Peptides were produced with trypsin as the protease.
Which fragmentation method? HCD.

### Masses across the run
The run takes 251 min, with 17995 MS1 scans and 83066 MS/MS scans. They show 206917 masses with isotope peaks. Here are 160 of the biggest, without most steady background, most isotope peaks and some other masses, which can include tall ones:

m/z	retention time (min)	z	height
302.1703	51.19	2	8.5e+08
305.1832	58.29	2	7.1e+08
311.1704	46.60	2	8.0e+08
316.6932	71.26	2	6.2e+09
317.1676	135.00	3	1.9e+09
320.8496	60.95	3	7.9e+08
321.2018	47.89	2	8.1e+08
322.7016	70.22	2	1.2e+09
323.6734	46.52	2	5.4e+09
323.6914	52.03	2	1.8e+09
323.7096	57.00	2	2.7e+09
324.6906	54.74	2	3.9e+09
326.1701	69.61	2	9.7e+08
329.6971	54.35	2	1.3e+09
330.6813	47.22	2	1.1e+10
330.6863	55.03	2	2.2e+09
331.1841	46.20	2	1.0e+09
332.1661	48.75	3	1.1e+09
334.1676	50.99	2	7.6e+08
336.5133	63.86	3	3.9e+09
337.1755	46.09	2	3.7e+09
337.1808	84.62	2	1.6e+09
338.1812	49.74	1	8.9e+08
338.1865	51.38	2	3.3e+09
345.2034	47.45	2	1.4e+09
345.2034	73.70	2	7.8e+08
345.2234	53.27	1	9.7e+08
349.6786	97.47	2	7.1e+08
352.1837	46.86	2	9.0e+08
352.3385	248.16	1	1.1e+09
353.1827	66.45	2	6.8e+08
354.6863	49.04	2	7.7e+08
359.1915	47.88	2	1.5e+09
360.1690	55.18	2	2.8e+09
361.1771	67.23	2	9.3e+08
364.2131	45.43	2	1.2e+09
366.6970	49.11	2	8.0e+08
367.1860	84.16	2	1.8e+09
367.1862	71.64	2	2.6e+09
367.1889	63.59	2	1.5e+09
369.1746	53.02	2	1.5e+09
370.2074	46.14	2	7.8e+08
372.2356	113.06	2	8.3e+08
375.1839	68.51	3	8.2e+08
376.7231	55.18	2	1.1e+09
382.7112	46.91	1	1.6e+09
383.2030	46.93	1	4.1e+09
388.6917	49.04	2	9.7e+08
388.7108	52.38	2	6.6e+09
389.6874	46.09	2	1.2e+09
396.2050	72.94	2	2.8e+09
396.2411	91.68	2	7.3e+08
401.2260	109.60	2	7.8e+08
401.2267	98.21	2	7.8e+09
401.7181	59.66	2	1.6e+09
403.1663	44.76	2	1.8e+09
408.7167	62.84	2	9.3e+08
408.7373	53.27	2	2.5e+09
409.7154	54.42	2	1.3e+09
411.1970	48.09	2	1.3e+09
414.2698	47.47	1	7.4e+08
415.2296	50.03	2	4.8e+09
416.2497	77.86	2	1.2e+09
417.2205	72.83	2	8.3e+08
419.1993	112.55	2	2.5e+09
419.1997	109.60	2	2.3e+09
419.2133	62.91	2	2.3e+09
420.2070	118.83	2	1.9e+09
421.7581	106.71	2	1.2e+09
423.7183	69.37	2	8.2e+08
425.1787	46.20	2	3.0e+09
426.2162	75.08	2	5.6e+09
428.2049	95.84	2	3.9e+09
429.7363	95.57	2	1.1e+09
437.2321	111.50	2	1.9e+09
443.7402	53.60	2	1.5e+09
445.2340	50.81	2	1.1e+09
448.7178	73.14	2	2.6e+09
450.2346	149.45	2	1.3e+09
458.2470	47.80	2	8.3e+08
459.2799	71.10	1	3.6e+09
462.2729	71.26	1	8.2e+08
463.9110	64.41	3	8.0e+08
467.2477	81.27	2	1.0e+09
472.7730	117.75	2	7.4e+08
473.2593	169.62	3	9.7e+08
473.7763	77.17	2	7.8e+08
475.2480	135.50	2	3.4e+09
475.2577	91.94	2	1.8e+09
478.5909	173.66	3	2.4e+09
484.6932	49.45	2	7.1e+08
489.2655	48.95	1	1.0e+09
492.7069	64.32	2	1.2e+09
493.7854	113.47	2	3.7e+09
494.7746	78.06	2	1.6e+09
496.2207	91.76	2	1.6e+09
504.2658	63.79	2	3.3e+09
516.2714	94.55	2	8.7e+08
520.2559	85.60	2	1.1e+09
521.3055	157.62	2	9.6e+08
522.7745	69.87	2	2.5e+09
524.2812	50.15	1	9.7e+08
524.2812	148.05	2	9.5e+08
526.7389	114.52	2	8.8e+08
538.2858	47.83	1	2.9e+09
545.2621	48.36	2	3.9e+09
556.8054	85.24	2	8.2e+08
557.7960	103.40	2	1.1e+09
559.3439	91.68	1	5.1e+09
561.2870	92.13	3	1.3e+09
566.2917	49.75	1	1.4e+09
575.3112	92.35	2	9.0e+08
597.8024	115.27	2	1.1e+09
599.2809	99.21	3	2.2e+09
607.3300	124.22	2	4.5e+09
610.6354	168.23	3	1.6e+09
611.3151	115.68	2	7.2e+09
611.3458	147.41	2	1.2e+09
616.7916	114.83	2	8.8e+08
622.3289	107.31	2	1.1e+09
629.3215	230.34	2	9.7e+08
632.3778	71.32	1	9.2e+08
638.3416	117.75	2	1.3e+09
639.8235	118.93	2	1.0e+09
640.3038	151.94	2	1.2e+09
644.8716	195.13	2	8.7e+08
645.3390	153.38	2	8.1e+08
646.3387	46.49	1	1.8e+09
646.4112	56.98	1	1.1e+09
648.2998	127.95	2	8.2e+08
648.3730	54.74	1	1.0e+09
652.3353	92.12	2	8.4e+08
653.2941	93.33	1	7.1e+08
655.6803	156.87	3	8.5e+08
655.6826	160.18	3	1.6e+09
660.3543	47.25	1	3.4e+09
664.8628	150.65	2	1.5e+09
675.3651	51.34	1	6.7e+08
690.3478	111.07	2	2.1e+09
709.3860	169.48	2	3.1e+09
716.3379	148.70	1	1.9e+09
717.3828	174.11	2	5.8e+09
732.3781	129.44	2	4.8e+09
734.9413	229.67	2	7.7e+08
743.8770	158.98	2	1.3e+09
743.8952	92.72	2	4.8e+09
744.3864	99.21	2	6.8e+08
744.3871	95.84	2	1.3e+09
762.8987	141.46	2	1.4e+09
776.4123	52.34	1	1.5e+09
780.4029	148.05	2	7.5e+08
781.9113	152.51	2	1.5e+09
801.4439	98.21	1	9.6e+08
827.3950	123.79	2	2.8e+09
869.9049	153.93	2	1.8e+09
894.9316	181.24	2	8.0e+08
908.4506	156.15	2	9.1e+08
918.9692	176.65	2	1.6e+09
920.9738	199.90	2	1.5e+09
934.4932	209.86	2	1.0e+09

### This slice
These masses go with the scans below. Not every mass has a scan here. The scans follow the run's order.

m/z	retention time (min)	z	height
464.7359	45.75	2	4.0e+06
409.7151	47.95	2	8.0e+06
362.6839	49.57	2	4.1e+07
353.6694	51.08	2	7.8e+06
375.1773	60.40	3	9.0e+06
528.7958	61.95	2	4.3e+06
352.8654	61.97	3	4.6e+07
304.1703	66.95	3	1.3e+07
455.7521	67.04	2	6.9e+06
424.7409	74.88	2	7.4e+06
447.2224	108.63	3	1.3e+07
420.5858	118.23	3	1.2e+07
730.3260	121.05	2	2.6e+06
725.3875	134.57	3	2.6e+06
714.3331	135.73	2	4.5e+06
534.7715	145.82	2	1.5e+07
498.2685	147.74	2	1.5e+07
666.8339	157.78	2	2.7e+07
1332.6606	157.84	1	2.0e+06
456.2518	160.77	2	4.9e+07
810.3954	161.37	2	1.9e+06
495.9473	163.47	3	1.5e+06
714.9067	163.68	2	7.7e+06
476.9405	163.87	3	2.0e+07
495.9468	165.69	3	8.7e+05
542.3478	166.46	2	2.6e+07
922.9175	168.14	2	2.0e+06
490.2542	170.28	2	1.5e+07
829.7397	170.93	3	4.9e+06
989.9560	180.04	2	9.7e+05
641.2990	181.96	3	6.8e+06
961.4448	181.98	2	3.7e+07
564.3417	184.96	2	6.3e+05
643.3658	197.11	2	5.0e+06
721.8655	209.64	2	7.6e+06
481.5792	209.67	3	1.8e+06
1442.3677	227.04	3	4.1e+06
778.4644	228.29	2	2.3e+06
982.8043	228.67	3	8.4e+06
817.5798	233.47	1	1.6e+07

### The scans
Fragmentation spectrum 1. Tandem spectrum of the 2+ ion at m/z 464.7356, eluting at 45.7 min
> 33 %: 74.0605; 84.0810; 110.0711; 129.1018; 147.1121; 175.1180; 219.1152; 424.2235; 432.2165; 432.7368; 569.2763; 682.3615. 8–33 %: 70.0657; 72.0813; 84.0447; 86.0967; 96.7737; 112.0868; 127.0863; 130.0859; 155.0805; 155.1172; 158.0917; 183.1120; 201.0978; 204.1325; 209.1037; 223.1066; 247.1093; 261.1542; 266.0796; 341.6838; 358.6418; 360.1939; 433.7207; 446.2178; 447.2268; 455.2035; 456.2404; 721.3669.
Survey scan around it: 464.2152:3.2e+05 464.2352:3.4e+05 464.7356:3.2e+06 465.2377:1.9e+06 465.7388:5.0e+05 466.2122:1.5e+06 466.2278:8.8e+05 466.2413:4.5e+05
Ions assigned: y1 147.1121, y2 261.1542, y4 432.2165, y5 569.2763, y6 682.3615, y6^2+ 341.6838, b2 247.1093, b3 360.1939, y1-H2O 129.1018, y1-NH3 130.0859, b2-CH4SO 183.1120, a2 219.1152, prec-CH4SO^2+ 432.7368, immonium V 72.0813, immonium K-NH3 84.0810, immonium L/I 86.0967, immonium H 110.0711
Shortlist: {"M(ox)VLHGNNK": "99%"}

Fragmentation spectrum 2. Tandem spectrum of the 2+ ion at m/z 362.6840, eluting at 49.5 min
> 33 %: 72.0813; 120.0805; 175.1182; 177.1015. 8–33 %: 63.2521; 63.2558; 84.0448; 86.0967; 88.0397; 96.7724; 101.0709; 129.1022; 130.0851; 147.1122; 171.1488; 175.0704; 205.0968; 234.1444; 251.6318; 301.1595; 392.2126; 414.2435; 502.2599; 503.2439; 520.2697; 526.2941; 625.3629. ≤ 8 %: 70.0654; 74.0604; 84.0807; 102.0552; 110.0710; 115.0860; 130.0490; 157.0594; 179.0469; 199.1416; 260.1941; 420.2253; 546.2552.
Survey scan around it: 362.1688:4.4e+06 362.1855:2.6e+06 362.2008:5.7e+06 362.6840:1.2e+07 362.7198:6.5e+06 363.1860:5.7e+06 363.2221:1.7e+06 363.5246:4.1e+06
Ions assigned: y1 147.1122, y2 234.1444, y4 392.2126, y5 520.2697, b2 205.0968, y1-H2O 129.1022, y1-NH3 130.0851, y5-H2O 502.2599, y5-NH3 503.2439, y5-H2O^2+ 251.6318, a2 177.1015, immonium Q-NH3 84.0448, immonium K-NH3 84.0807, immonium Q 101.0709, immonium F 120.0805
Shortlist: {"GFQSASK": "70%"}

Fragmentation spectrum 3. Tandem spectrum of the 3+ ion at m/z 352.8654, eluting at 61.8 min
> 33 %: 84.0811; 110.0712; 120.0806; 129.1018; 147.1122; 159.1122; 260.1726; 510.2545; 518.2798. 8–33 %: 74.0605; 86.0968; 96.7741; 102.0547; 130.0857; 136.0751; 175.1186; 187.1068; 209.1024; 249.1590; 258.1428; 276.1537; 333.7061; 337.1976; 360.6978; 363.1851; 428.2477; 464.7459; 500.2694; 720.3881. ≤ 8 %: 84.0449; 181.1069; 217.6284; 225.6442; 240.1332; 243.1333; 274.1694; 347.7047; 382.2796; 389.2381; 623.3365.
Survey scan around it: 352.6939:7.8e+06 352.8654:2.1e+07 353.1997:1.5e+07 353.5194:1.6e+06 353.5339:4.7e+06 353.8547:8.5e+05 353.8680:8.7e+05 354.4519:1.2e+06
Ions assigned: y1 147.1122, y1^2+ 74.0605, y2 276.1537, y3 363.1851, y4 510.2545, y5 623.3365, y6 720.3881, y6^2+ 360.6978, b2 209.1024, b3 337.1976, b4^2+ 217.6284, b5^2+ 274.1694, b6^2+ 347.7047, y1-H2O 129.1018, y1-NH3 130.0857, y2-H2O 258.1428, a2 181.1069, immonium E-H2O 84.0449, immonium K-NH3 84.0811, immonium L/I 86.0968, immonium E 102.0547, immonium H 110.0712, immonium F 120.0806
Shortlist: {"HAKPLFSEK": "99%"}

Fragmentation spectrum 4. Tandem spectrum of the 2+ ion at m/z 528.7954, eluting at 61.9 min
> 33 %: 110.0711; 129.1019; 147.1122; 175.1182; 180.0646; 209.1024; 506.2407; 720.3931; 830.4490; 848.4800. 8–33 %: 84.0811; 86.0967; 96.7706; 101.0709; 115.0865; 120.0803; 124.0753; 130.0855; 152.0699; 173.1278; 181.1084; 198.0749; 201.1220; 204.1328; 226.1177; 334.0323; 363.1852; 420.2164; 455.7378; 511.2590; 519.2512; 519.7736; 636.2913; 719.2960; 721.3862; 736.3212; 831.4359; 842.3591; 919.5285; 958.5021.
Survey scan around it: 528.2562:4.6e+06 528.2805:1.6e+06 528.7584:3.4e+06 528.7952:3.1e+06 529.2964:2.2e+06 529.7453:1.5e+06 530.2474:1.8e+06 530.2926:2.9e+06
Same neutral mass as scan 3, at another charge and at about the same time. Shared peaks include that scan's b2, y1, y3 and y6.
Ions assigned: y1 147.1122, y3 363.1852, y6 720.3931, y7 848.4800, y8 919.5285, b2 209.1024, b8^2+ 455.7378, y1-H2O 129.1019, y1-NH3 130.0855, a2 181.1084, immonium K-NH3 84.0811, immonium L/I 86.0967, immonium H 110.0711, immonium F 120.0803
Shortlist: {"HAKPLFSEK": "99%"}

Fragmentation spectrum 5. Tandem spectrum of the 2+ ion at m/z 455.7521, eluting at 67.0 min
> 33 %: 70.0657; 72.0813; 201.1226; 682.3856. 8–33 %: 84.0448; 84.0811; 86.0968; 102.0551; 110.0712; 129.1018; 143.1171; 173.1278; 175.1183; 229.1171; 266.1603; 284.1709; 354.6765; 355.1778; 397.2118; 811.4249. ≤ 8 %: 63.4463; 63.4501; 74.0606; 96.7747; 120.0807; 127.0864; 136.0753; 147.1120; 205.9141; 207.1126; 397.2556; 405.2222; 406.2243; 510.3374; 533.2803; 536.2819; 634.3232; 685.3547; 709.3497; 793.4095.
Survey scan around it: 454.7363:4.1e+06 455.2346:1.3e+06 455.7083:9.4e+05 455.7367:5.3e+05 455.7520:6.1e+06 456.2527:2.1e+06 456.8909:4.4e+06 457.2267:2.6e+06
Ions assigned: y1 147.1120, y2 284.1709, y3 397.2556, y4 510.3374, y6 682.3856, y7 811.4249, b2 229.1171, y1-H2O 129.1018, y2-H2O 266.1603, y7-H2O 793.4095, y7-H2O^2+ 397.2118, a2 201.1226, immonium V 72.0813, immonium E-H2O 84.0448, immonium K-NH3 84.0811, immonium L/I 86.0968, immonium E 102.0551, immonium H 110.0712
Shortlist: {"VEGDIIHK": "99%"}

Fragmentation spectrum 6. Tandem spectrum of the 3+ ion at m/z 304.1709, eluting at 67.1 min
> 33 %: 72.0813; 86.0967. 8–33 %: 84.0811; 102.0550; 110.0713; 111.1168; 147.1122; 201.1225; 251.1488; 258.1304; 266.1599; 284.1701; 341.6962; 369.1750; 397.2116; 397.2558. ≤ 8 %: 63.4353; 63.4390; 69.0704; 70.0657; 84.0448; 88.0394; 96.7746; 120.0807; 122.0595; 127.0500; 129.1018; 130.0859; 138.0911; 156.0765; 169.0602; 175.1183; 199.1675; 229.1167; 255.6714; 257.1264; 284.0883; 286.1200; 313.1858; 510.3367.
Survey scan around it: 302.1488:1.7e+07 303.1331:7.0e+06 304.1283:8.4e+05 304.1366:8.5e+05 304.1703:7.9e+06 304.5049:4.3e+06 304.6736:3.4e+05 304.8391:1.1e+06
The same neutral mass as scan 5, at another charge and at about the same time. Shared peaks include that scan's b2, y1, y2, y3 and y4.
Ions assigned: y1 147.1122, y2 284.1701, y3 397.2558, y4 510.3367, y4^2+ 255.6714, y5^2+ 313.1858, y6^2+ 341.6962, b2 229.1167, y1-H2O 129.1018, y1-NH3 130.0859, y2-H2O 266.1599, y7-H2O^2+ 397.2116, a2 201.1225, internal IH 251.1488, immonium V 72.0813, immonium E-H2O 84.0448, immonium K-NH3 84.0811, immonium L/I 86.0967, immonium D 88.0394, immonium E 102.0550, immonium H 110.0713
Shortlist: {"VEGDIIHK": "99%"}

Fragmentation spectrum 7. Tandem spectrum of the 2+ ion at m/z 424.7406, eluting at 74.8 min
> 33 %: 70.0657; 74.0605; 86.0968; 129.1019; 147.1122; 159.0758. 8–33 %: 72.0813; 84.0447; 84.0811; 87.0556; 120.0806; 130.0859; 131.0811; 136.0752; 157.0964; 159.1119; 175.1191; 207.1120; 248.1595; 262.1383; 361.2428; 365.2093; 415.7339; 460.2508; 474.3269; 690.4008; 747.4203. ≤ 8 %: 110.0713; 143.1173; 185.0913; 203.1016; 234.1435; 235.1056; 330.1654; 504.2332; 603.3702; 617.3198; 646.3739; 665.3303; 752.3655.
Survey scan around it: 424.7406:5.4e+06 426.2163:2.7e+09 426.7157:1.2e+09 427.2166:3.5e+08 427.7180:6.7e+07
Ions assigned: y1 147.1122, y2 248.1595, y3 361.2428, y4 474.3269, y6 690.4008, y7 747.4203, b2 159.0758, y1-H2O 129.1019, y1-NH3 130.0859, y7-H2O^2+ 365.2093, a1 74.0605, a2 131.0811, prec-H2O^2+ 415.7339, internal TDL 330.1654, immonium K-NH3 84.0811, immonium L/I 86.0968
Shortlist: {"TGTDLLTK": "99%"}

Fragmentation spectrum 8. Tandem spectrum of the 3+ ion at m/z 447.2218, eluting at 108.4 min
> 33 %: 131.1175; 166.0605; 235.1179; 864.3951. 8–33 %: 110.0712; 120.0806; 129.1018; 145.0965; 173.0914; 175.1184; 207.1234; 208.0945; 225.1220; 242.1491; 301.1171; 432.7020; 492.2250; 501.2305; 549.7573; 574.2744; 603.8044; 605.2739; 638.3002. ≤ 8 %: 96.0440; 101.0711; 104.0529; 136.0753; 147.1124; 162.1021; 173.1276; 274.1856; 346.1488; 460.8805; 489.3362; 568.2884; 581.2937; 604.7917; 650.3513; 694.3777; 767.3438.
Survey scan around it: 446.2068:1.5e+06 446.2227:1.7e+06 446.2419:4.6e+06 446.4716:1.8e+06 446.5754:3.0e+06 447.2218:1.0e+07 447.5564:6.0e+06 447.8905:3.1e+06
Ions assigned: y1 175.1184, y5 638.3002, y6 767.3438, y7 864.3951, y7^2+ 432.7020, y8^2+ 501.2305, y9^2+ 549.7573, b2 242.1491, y8-H2O^2+ 492.2250, y10-NH3^2+ 605.2739, b2-NH3 225.1220, internal PH-CO 207.1234, internal PH 235.1179, immonium Q 101.0711, immonium H 110.0712, immonium Y 136.0753
Shortlist: {"LQPHPEGGWYR": "99%"}

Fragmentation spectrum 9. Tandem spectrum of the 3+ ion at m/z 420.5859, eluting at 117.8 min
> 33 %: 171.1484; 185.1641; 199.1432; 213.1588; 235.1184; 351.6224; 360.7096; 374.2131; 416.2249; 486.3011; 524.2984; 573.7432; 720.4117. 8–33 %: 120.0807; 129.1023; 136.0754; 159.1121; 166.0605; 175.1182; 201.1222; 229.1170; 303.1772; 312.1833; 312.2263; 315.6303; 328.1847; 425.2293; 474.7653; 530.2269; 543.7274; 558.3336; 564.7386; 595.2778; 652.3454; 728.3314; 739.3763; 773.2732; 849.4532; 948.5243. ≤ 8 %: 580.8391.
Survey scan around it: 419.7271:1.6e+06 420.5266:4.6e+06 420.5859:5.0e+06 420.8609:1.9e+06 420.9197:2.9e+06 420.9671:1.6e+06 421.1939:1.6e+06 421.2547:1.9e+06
Ions assigned: y1 175.1182, y4 486.3011, y5^2+ 312.1833, y6 720.4117, y6^2+ 360.7096, y7 849.4532, y7^2+ 425.2293, y8 948.5243, y8^2+ 474.7653, y9^2+ 524.2984, y10^2+ 580.8391, b2 213.1588, b3 312.2263, y5-H2O^2+ 303.1772, y7-H2O^2+ 416.2249, a2 185.1641, internal VV-CO 171.1484, internal VV 199.1432, internal VE-CO 201.1222, internal VE 229.1170, internal PH 235.1184, internal VVE 328.1847
Shortlist: {"VLVVEPHPTLR": "99%"}

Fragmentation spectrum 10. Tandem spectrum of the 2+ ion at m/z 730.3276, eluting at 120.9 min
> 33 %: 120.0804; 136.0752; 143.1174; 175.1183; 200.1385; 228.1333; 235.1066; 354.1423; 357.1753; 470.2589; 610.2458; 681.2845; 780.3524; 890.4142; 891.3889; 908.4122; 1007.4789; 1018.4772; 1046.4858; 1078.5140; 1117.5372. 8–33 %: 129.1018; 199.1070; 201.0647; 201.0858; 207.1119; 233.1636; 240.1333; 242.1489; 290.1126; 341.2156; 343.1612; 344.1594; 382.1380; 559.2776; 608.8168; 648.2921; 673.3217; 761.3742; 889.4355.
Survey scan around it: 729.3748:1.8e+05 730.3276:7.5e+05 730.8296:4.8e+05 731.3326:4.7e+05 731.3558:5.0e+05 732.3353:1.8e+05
Ions assigned: y5 610.2458, y6 681.2845, y7 780.3524, y8 908.4122, y9 1007.4789, y10 1078.5140, b2 382.1380, y1-H2O 129.1018, y8-NH3 891.3889, a2 354.1423, internal VQ-CO 200.1385, internal YA-CO 207.1119, internal VQ 228.1333, internal YA 235.1066, immonium Y 136.0752
Shortlist: {"W(diox)YAVQVASSC(cam)EK": "90%"}

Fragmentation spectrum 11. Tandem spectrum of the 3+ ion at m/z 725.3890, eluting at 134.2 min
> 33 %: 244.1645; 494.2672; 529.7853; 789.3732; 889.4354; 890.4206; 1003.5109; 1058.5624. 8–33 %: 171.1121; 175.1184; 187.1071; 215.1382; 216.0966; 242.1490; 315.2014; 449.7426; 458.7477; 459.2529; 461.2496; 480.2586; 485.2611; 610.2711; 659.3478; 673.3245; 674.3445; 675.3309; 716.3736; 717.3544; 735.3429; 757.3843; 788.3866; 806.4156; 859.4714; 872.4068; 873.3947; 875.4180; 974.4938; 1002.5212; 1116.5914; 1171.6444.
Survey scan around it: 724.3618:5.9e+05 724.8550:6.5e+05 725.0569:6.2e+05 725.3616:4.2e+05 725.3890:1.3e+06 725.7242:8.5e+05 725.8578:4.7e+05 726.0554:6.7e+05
Ions assigned: nothing assigned
Shortlist: no reliable match

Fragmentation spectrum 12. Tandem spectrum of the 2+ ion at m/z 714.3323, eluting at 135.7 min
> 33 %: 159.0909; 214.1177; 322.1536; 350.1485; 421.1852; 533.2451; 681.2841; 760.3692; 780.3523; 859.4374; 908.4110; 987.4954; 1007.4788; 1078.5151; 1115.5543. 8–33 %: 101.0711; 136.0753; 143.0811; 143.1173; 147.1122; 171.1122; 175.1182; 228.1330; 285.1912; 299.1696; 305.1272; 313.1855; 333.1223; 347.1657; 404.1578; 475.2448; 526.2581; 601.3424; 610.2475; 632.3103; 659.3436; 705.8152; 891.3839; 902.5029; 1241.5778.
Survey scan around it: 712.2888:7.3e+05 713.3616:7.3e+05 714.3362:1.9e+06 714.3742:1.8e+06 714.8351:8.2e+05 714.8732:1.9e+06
Relative to scan 10, this peptide measures about 31.99 Da lighter. The peaks in common include that scan's y5, y6, y7, y8, y9 and y10. Shifted by that mass: that scan's b2 to 350.1485.
Ions assigned: y1 147.1122, y5 610.2475, y6 681.2841, y7 780.3523, y8 908.4110, y9 1007.4788, y10 1078.5151, y11 1241.5778, b2 350.1485, b3 421.1852, y8-NH3 891.3839, a2 322.1536, prec-NH3^2+ 705.8152, internal AV-CO 143.1173, internal AV 171.1122, internal VQ 228.1330, internal AVQ 299.1696, immonium Q 101.0711, immonium Y 136.0753, immonium W 159.0909
Shortlist: {"WYAVQVASSC(cam)EK": "99%"}

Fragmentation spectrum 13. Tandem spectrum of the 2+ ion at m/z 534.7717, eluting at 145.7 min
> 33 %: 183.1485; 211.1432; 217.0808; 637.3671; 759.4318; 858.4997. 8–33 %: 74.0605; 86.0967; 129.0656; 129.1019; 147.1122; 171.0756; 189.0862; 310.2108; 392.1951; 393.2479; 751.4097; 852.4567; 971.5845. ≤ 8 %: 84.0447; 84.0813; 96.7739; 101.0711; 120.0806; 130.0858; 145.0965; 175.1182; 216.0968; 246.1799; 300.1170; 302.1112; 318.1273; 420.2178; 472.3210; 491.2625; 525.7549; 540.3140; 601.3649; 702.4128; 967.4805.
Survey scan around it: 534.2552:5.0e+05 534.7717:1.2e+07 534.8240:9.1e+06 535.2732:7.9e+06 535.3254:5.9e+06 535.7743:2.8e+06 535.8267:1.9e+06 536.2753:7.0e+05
Ions assigned: y1 147.1122, y2 246.1799, y3 393.2479, y4 540.3140, y5 637.3671, y6 751.4097, y7 852.4567, y8 967.4805, b2 217.0808, b3 318.1273, y1-H2O 129.1019, y1-NH3 130.0858, b3-H2O 300.1170, a1 74.0605, a2 189.0862, internal PFF 392.1951, internal PFFV 491.2625, immonium K-NH3 84.0813, immonium F 120.0806
Shortlist: {"TDTNPFFVK": "99%"}

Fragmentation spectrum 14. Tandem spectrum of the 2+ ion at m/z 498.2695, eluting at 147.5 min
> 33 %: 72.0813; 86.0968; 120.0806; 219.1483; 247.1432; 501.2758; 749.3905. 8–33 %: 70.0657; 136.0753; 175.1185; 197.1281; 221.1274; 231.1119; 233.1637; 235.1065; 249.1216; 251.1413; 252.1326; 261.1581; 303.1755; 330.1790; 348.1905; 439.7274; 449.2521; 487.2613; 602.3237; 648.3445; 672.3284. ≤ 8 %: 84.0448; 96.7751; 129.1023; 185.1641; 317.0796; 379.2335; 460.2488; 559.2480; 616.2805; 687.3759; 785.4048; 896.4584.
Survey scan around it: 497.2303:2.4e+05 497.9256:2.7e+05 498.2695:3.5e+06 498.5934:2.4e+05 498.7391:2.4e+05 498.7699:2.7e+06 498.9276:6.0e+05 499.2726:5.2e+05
Ions assigned: y1 175.1185, y3 303.1755, y5 501.2758, y5^2+ 251.1413, y6 648.3445, y7 749.3905, y8 896.4584, b2 247.1432, b3 348.1905, y8-H2O^2+ 439.7274, b3-H2O 330.1790, a2 219.1483, internal FT-CO 221.1274, internal FT-H2O 231.1119, internal FT 249.1216, immonium P 70.0657, immonium V 72.0813, immonium F 120.0806
Shortlist: {"VFTFPTAGR": "99%"}

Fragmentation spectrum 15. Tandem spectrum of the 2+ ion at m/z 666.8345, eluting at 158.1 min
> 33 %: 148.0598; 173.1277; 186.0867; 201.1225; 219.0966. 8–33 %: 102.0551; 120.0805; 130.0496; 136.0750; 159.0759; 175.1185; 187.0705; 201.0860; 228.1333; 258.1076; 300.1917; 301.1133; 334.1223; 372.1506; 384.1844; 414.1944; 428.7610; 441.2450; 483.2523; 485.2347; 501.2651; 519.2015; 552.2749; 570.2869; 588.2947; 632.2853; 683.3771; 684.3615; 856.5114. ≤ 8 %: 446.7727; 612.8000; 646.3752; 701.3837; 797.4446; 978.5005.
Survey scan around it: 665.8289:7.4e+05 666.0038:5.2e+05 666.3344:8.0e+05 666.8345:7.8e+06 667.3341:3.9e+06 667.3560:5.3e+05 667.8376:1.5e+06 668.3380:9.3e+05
Ions assigned: y1 148.0598, y2 219.0966, y3 334.1223, y5 519.2015, y6 632.2853, b2 201.1225, b3 300.1917, b5 501.2651, b6 588.2947, b7 701.3837, y1-H2O 130.0496, y2-H2O 201.0860, b5-H2O 483.2523, b6-H2O 570.2869, b8-NH3 797.4446, a2 173.1277, internal AD-CO 159.0759, internal NA 186.0867, internal AD 187.0705, internal IN 228.1333, internal ADA 258.1076, internal NAD 301.1133, internal NADA 372.1506, internal INAD 414.1944, immonium E 102.0551
Shortlist: {"SIVSNSIINADAE": "99%"}

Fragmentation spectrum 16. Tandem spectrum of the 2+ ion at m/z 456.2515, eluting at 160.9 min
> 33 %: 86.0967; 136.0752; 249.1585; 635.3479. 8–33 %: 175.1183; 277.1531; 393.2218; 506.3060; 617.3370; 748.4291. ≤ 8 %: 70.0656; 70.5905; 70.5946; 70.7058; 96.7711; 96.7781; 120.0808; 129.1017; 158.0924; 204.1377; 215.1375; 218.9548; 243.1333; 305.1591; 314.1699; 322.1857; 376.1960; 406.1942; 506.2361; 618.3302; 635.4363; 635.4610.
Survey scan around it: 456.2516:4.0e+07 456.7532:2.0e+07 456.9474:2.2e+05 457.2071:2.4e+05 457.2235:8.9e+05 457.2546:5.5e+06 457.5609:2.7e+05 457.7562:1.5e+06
Ions assigned: y1 175.1183, y2 322.1857, y3 393.2218, y4 506.3060, y5 635.3479, y6 748.4291, b2 277.1531, b3 406.1942, y1-NH3 158.0924, y2-NH3 305.1591, y3-NH3 376.1960, y5-H2O 617.3370, a2 249.1585, internal IE-CO 215.1375, internal IE 243.1333, internal ELA 314.1699, immonium L/I 86.0967, immonium F 120.0808, immonium Y 136.0752
Shortlist: {"YIELAFR": "99%"}

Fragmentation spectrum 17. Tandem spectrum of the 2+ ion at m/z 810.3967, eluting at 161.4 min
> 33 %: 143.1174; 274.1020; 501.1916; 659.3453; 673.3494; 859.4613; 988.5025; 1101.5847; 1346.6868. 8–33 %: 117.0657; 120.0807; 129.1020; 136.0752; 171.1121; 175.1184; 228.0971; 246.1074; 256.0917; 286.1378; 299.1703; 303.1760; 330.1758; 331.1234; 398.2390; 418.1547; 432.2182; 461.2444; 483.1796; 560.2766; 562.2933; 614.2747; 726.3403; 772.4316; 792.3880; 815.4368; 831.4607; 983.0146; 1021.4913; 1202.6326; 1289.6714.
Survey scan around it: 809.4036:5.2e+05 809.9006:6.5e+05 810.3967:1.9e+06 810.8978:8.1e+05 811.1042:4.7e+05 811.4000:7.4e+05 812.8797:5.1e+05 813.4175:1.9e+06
Ions assigned: y1 175.1184, y2 303.1760, y3 432.2182, y4 560.2766, y6 772.4316, y7 859.4613, y8 988.5025, y9 1101.5847, y11 1289.6714, b3 331.1234, b5-H2O 501.1916, b6-H2O 614.2747
Shortlist: {"ESNTSIESVLQEQR": "75%", "ESNSTIESVLQEQR": "25%"}
These differ by one swap of neighbours.

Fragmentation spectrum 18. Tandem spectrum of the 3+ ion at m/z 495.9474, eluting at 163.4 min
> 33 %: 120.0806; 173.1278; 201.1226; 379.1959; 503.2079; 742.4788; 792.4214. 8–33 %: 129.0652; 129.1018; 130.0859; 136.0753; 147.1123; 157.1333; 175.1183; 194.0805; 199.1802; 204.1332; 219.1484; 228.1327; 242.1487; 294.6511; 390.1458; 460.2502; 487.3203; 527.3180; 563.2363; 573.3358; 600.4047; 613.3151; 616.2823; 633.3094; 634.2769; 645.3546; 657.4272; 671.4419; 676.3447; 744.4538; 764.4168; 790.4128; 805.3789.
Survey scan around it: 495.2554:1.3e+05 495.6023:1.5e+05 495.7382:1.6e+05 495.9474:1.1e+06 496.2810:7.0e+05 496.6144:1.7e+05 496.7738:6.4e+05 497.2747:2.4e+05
Ions assigned: y1 147.1123, y4 487.3203, y5 600.4047, y6 671.4419, y7 742.4788, b4 503.2079, y1-H2O 129.1018, y1-NH3 130.0859
Shortlist: {"(cam)-SKDDLQAAIQLVK": "35%", "SK(cam)DDLQAAIQLVK": "25%", "SKDD(cam)LQAAIQLVK": "5%", "SKD(cam)DLQAAIQLVK": "5%"}
The site of the modification is ambiguous.

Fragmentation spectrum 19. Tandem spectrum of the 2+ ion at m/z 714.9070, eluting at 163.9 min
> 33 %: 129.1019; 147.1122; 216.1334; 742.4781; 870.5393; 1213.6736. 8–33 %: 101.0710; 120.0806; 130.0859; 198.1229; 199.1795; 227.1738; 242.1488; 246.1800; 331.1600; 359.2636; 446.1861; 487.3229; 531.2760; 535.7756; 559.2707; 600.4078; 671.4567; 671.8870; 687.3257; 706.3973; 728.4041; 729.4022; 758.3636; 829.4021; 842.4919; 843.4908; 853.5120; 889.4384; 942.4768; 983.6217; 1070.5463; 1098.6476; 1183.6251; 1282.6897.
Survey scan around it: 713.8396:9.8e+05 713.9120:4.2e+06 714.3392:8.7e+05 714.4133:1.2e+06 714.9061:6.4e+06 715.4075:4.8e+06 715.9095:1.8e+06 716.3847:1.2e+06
Ions assigned: y1 147.1122, y2 246.1800, y3 359.2636, y4 487.3229, y5 600.4078, y7 742.4781, y8 870.5393, y9 983.6217, y10 1098.6476, y11 1213.6736, b2 216.1334, b3 331.1600, b4 446.1861, b5 559.2707, b6 687.3257, b7 758.3636, b8 829.4021, b9 942.4768, b10 1070.5463, b10^2+ 535.7756, b11 1183.6251, b12 1282.6897, y1-H2O 129.1019, y1-NH3 130.0859, y8-NH3 853.5120, b2-H2O 198.1229, a5 531.2760, prec-NH3^2+ 706.3973, internal LQ 242.1488, immonium Q 101.0710
Shortlist: {"SKDDLQAAIQLVK": "99%"}

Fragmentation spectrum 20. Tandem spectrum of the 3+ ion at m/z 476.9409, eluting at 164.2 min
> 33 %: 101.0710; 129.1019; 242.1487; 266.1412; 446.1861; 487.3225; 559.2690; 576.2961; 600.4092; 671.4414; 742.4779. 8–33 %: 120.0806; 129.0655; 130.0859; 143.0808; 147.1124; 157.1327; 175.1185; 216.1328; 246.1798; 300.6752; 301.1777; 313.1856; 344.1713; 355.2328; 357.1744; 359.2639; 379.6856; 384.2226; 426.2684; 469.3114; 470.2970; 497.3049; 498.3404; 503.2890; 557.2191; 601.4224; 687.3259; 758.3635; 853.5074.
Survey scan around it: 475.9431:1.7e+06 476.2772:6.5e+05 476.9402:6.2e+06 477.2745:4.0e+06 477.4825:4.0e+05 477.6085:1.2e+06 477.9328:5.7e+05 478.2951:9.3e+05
Same neutral mass as scan 19, in a different charge state and at about the same time. The peaks in common include scan 19's b6, b7, y1, y2, y3, y4, y5 and y7.
Ions assigned: y1 147.1124, y2 246.1798, y3 359.2639, y4 487.3225, y5 600.4092, y6 671.4414, y7 742.4779, b2 216.1328, b4 446.1861, b5 559.2690, b6 687.3259, b6^2+ 344.1713, b7 758.3635, b7^2+ 379.6856, y1-H2O 129.1019, y1-NH3 130.0859, y4-H2O 469.3114, y4-NH3 470.2970, y8-NH3 853.5074, internal AA 143.0808, internal LQ 242.1487, internal LQA 313.1856, internal IQL 355.2328, internal DLQ 357.1744, internal LQAA 384.2226, internal AIQL 426.2684, immonium Q 101.0710
Shortlist: {"SKDDLQAAIQLVK": "99%"}

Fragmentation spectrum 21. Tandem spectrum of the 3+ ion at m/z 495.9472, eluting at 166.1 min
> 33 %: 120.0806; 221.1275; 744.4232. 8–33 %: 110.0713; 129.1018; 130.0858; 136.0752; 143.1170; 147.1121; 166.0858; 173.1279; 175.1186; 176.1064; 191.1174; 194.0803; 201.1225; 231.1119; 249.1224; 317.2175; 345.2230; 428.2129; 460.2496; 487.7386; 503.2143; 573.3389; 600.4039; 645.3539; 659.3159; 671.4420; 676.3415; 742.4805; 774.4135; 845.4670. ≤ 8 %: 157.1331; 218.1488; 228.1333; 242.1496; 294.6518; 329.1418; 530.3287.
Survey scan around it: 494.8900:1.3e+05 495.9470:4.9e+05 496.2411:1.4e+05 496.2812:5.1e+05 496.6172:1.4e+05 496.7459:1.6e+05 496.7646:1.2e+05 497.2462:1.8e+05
Ions assigned: y1 147.1121, y5 600.4039, y6 671.4420, y7 742.4805, b4 503.2143, y1-H2O 129.1018, y1-NH3 130.0858
Shortlist: {"(cam)-SKDDLQAAIQLVK": "15%", "SK(cam)DDLQAAIQLVK": "15%"}
The site of the modification is ambiguous.

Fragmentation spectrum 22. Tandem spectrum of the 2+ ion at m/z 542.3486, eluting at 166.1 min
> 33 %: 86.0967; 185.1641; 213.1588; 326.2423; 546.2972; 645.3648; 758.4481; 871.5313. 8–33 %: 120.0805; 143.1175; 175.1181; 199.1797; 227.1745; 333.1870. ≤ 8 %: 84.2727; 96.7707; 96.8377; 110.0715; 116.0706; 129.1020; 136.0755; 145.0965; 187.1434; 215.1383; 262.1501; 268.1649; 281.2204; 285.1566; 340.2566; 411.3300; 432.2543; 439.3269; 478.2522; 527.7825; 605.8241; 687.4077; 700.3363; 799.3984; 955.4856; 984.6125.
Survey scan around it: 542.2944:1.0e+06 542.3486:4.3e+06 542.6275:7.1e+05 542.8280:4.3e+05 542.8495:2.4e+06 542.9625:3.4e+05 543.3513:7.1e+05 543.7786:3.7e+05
Ions assigned: y1 175.1181, y2 262.1501, y3 333.1870, y4 432.2543, y5 546.2972, y6 645.3648, y7 758.4481, y8 871.5313, y9 984.6125, b2 213.1588, b3 326.2423, b4 439.3269, a2 185.1641, a4 411.3300, internal LL-CO 199.1797, internal LL 227.1745, internal NVA 285.1566, internal LLI 340.2566, immonium L/I 86.0967
Shortlist: {"VLLIVNVASR": "99%"}

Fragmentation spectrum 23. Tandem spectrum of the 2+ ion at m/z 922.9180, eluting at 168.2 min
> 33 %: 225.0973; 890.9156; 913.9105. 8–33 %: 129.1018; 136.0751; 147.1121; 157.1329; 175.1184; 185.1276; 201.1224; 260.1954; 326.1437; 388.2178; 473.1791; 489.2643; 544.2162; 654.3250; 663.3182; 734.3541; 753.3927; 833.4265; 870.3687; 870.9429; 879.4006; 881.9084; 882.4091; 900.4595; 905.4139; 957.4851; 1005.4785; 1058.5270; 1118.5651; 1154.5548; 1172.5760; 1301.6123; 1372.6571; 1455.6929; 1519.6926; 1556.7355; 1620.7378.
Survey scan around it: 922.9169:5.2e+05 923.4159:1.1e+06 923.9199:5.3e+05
Ions assigned: y1 147.1121, y2 260.1954, y5 654.3250, y6 753.3927, y7 900.4595, y8 957.4851, y9 1058.5270, y10 1172.5760, y11 1301.6123, y12 1372.6571, y13 1519.6926, y14 1620.7378, y15^2+ 879.4006, b2 225.0973, b3 326.1437, b4 473.1791, b5 544.2162, y1-H2O 129.1018, y10-H2O 1154.5548, y13-CH4SO 1455.6929, y14-CH4SO 1556.7355, prec-CH4SO^2+ 890.9156, prec-H2O^2+ 913.9105
Shortlist: {"SHTM(ox)AENTGFVSC(cam)FLK": "99%"}

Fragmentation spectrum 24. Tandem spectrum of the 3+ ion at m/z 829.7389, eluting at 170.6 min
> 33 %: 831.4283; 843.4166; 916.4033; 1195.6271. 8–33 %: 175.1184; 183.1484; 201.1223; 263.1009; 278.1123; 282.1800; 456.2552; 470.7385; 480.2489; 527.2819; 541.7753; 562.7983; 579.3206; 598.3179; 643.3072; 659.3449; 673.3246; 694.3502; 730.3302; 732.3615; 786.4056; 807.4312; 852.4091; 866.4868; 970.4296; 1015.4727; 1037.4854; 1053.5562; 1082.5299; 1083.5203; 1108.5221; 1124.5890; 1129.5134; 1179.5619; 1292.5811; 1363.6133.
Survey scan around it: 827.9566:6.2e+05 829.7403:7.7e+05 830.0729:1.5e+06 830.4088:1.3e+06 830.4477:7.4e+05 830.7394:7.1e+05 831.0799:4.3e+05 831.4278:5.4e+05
Ions assigned: y4 480.2489, y5 643.3072, y8 916.4033, y9 1015.4727, y10 1129.5134, y11 1292.5811, y12 1363.6133, b6 730.3302, b7 843.4166, b8^2+ 470.7385, b9 1053.5562, b9^2+ 527.2819, b10 1124.5890, b10^2+ 562.7983, b11 1195.6271, b11^2+ 598.3179, b14^2+ 786.4056, y8-CH4SO 852.4091, internal YN 278.1123, internal PIA 282.1800
Shortlist: {"LRN(deam)ESELPIAAYNVSGEYSM(ox)VK": "90%"}

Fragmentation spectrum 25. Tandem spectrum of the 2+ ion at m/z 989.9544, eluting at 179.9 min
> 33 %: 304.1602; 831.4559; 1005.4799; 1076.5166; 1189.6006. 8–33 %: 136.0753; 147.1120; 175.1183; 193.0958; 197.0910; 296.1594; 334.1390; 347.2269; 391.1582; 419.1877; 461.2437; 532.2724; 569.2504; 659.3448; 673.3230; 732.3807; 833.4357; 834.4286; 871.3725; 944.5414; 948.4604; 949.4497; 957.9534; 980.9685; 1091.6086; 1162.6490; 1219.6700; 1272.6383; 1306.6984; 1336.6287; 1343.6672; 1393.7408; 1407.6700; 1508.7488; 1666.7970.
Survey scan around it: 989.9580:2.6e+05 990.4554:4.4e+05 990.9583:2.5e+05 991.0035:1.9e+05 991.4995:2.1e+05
Ions assigned: y1 175.1183, y2 304.1602, y3 419.1877, y4 532.2724, y6 732.3807, y7 833.4357, y8 948.4604, y9 1005.4799, y10 1076.5166, y11 1189.6006, y12 1336.6287, y13 1407.6700, y12-CH4SO 1272.6383, y13-CH4SO 1343.6672, b3-H2O 391.1582, a1 193.0958, prec-CH4SO^2+ 957.9534, immonium Y 136.0753
Shortlist: {"(cam)-YSTYAM(ox)LAGDTSILDER": "55%"}

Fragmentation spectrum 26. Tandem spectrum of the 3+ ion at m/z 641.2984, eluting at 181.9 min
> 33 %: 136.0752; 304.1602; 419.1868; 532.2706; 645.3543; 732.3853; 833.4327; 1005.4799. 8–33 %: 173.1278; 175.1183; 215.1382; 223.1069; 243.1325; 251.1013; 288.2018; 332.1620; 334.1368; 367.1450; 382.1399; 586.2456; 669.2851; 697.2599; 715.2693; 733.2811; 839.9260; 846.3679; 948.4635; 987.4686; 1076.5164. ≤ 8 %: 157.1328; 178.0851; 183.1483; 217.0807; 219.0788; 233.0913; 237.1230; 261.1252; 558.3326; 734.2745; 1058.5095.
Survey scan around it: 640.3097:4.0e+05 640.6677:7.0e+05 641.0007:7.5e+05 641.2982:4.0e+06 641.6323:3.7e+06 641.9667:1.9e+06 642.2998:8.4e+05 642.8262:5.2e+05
Ions assigned: y1 175.1183, y2 304.1602, y3 419.1868, y4 532.2706, y5 645.3543, y6 732.3853, y7 833.4327, y8 948.4635, y9 1005.4799, y10 1076.5164, b2 251.1013, b5 586.2456, b6 733.2811, b7 846.3679, y9-H2O 987.4686, y10-H2O 1058.5095, b2-H2O 233.0913, b3-H2O 334.1368, b6-CH4SO 669.2851, b6-H2O 715.2693, a2 223.1069, internal DT 217.0807, internal AM(ox) 219.0788, internal M(ox)L 261.1252, internal AM(ox)L 332.1620, internal YAM(ox) 382.1399, immonium Y 136.0752
Shortlist: {"YSTYAM(ox)LAGDTSILDER": "99%"}

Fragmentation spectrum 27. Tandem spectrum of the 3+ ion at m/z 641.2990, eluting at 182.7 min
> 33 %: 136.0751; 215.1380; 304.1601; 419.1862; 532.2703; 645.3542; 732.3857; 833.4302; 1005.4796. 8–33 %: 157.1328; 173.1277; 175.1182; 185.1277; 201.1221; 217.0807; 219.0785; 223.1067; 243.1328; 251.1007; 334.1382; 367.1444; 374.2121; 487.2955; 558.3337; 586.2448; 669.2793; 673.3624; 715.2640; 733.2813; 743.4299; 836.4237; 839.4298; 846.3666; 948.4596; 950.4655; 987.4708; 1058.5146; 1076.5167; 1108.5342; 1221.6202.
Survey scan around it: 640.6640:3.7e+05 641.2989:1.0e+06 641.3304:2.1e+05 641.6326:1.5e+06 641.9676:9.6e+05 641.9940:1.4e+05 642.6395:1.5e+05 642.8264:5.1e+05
The same precursor as scan 26. The peaks in common include scan 26's y3, y4, y5, y6, y7, y8, y9 and y10.
Ions assigned: y1 175.1182, y2 304.1601, y3 419.1862, y4 532.2703, y5 645.3542, y6 732.3857, y7 833.4302, y8 948.4596, y9 1005.4796, y10 1076.5167, b2 251.1007, b5 586.2448, b6 733.2813, b7 846.3666, y9-H2O 987.4708, y10-H2O 1058.5146, b3-H2O 334.1382, a2 223.1067, internal LA-CO 157.1328, internal SI-CO 173.1277, internal LA 185.1277, internal SI 201.1221, internal DT 217.0807, internal AM(ox) 219.0785, immonium Y 136.0751
Shortlist: {"YSTYAM(ox)LAGDTSILDER": "99%"}

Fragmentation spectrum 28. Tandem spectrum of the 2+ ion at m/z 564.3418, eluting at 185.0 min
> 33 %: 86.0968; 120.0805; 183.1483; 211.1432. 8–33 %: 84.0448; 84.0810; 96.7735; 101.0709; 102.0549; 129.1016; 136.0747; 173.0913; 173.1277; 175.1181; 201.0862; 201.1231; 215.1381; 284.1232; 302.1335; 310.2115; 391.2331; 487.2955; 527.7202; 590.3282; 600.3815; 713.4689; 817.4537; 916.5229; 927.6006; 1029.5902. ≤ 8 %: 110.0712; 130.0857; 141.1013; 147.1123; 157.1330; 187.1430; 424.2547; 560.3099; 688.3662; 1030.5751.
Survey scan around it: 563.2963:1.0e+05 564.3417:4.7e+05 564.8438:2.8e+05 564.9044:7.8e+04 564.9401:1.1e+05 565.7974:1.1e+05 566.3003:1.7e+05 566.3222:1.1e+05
Ions assigned: y1 175.1181, y4 487.2955, y5 600.3815, y6 713.4689, y8 927.6006, b2 201.0862, b3 302.1335, b3-H2O 284.1232, a2 173.0913, immonium E-H2O 84.0448, immonium L/I 86.0968, immonium Q 101.0709, immonium E 102.0549
Shortlist: {"AETLLLQLAR": "99%"}

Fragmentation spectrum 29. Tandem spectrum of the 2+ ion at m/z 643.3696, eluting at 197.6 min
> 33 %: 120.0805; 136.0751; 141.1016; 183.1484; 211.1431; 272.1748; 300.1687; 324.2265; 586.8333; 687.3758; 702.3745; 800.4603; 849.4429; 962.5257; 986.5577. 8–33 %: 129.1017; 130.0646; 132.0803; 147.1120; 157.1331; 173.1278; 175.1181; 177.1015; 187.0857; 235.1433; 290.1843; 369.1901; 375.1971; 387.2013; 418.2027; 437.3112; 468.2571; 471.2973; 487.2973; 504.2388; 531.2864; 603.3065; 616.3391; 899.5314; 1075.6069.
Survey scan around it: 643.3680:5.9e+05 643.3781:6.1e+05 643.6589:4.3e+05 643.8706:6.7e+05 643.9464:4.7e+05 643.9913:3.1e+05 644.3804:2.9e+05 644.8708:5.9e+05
Ions assigned: y1 175.1181, y4 487.2973, y5 616.3391, y6 687.3758, y7 800.4603, y8 899.5314, y9 986.5577, b2 300.1687, b3 387.2013, b3-H2O 369.1901, b4-H2O 468.2571, a2 272.1748
Shortlist: {"LWSVLAEAQLR": "90%"}
Probably co-isolated: LPILFVVENNK, 2+, precursor 643.38. Ions: y1 147.1120, b2 211.1431, b3 324.2265, y3 375.1971, b4 437.3112, y4 504.2388, y5 603.3065, y6 702.3745, y7 849.4429, y8 962.5257, y9 1075.6069

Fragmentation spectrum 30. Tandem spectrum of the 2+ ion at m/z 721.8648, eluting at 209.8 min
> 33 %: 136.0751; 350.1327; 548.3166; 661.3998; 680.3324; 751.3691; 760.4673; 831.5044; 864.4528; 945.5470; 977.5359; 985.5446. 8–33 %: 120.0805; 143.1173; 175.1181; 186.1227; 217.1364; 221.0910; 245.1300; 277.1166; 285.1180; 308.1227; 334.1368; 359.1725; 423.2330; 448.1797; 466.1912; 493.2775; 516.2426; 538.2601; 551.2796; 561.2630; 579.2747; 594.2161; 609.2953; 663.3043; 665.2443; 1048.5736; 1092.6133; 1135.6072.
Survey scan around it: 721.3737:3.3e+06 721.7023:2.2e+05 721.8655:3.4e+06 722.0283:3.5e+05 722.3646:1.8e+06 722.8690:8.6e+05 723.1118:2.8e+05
Ions assigned: y1 175.1181, y3 423.2330, y4 538.2601, y5 609.2953, y6 680.3324, y7 751.3691, y8 864.4528, y9 977.5359, y10 1048.5736, y11 1135.6072, b3 308.1227, b5 466.1912, b6 579.2747, y6-NH3 663.3043, b5-H2O 448.1797, b6-H2O 561.2630, a6 551.2796, internal GY 221.0910, immonium F 120.0805, immonium Y 136.0751
Shortlist: {"SGYSALIAAADTFR": "99%"}

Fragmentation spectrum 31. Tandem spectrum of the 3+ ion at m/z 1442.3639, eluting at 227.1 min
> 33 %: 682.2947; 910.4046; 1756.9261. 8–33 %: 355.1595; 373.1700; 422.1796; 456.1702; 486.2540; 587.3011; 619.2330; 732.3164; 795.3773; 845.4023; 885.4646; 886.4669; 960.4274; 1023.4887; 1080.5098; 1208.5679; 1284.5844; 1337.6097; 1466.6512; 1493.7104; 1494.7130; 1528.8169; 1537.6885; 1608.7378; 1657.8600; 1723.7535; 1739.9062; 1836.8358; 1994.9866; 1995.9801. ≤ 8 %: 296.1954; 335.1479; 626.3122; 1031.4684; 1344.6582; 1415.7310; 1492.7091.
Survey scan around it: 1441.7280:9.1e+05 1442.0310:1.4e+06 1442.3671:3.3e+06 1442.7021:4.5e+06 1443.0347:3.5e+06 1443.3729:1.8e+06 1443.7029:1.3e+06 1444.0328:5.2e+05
Ions assigned: y2 335.1479, y3 422.1796, y5 682.2947, y6 795.3773, y7 910.4046, y8 1023.4887, y9 1080.5098, y10 1208.5679, y11 1337.6097, y12 1466.6512, y13 1537.6885, y14 1608.7378, y15 1723.7535, y16 1836.8358, y22^2+ 1284.5844, b27^2+ 1494.7130, b3-H2O 296.1954, b16-H2O 1739.9062, internal PDDQ 456.1702, internal PDDQY 619.2330, internal PDDQYI 732.3164
Shortlist: {"VTLVSESEGLNK(cm)TIEVPDDQYILDAAEEQGIDLPYSC(cam)R": "30%"}

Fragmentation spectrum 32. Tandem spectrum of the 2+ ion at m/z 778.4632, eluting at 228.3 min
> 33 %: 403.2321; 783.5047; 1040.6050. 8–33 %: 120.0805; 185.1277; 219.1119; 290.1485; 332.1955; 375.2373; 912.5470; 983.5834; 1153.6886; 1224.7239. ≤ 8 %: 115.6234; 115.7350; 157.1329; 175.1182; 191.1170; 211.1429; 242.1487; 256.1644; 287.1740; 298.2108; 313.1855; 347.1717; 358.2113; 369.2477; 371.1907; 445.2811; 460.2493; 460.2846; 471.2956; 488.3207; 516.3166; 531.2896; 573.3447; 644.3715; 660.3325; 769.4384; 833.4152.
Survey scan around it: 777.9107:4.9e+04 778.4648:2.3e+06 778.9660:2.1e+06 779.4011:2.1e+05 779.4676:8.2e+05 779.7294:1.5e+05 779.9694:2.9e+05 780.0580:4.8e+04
Ions assigned: y1 175.1182, y4 460.2846, y7 783.5047, y8 912.5470, y9 983.5834, y10 1040.6050, y11 1153.6886, y12 1224.7239, b2 185.1277, b3 332.1955, b4 403.2321, b5 516.3166, b7 644.3715, a2 157.1329, a4 375.2373, a5 488.3207, internal AF-CO 191.1170, internal PL 211.1429, internal AF 219.1119, internal AIG 242.1487, internal AFA 290.1485, internal AIGA 313.1855, internal IGAE 371.1907, immonium F 120.0805
Shortlist: {"LAFAIGAEPLITALR": "99%"}

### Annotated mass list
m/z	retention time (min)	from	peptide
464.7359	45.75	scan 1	M(ox)VLHGNNK
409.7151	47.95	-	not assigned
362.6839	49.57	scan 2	GFQSASK (uncertain)
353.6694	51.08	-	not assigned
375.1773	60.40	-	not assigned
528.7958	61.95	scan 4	HAKPLFSEK
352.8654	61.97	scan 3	HAKPLFSEK
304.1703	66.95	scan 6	VEGDIIHK
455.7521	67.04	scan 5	VEGDIIHK
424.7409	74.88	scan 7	TGTDLLTK
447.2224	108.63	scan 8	LQPHPEGGWYR
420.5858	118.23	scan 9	VLVVEPHPTLR
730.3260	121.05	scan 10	W(diox)YAVQVASSC(cam)EK
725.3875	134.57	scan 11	not assigned
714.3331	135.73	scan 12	WYAVQVASSC(cam)EK
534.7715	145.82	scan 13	TDTNPFFVK
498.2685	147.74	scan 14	VFTFPTAGR
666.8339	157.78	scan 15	SIVSNSIINADAE
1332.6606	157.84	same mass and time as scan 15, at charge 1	SIVSNSIINADAE
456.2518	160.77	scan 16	YIELAFR
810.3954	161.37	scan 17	ESNTSIESVLQEQR (uncertain)
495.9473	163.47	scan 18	(cam)-SKDDLQAAIQLVK (only a guess)
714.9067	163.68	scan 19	SKDDLQAAIQLVK
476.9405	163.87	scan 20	SKDDLQAAIQLVK
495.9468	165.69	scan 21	(cam)-SKDDLQAAIQLVK (only a guess)
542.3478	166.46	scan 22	VLLIVNVASR
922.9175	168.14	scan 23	SHTM(ox)AENTGFVSC(cam)FLK
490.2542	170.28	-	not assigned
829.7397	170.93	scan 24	LRN(deam)ESELPIAAYNVSGEYSM(ox)VK
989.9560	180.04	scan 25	(cam)-YSTYAM(ox)LAGDTSILDER (uncertain)
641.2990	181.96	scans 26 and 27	YSTYAM(ox)LAGDTSILDER
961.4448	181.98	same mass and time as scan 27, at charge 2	YSTYAM(ox)LAGDTSILDER
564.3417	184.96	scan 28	AETLLLQLAR
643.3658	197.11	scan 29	LWSVLAEAQLR
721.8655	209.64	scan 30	SGYSALIAAADTFR
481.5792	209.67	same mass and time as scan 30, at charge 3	SGYSALIAAADTFR
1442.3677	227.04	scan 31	VTLVSESEGLNK(cm)TIEVPDDQYILDAAEEQGIDLPYSC(cam)R (only a guess)
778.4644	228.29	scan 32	LAFAIGAEPLITALR
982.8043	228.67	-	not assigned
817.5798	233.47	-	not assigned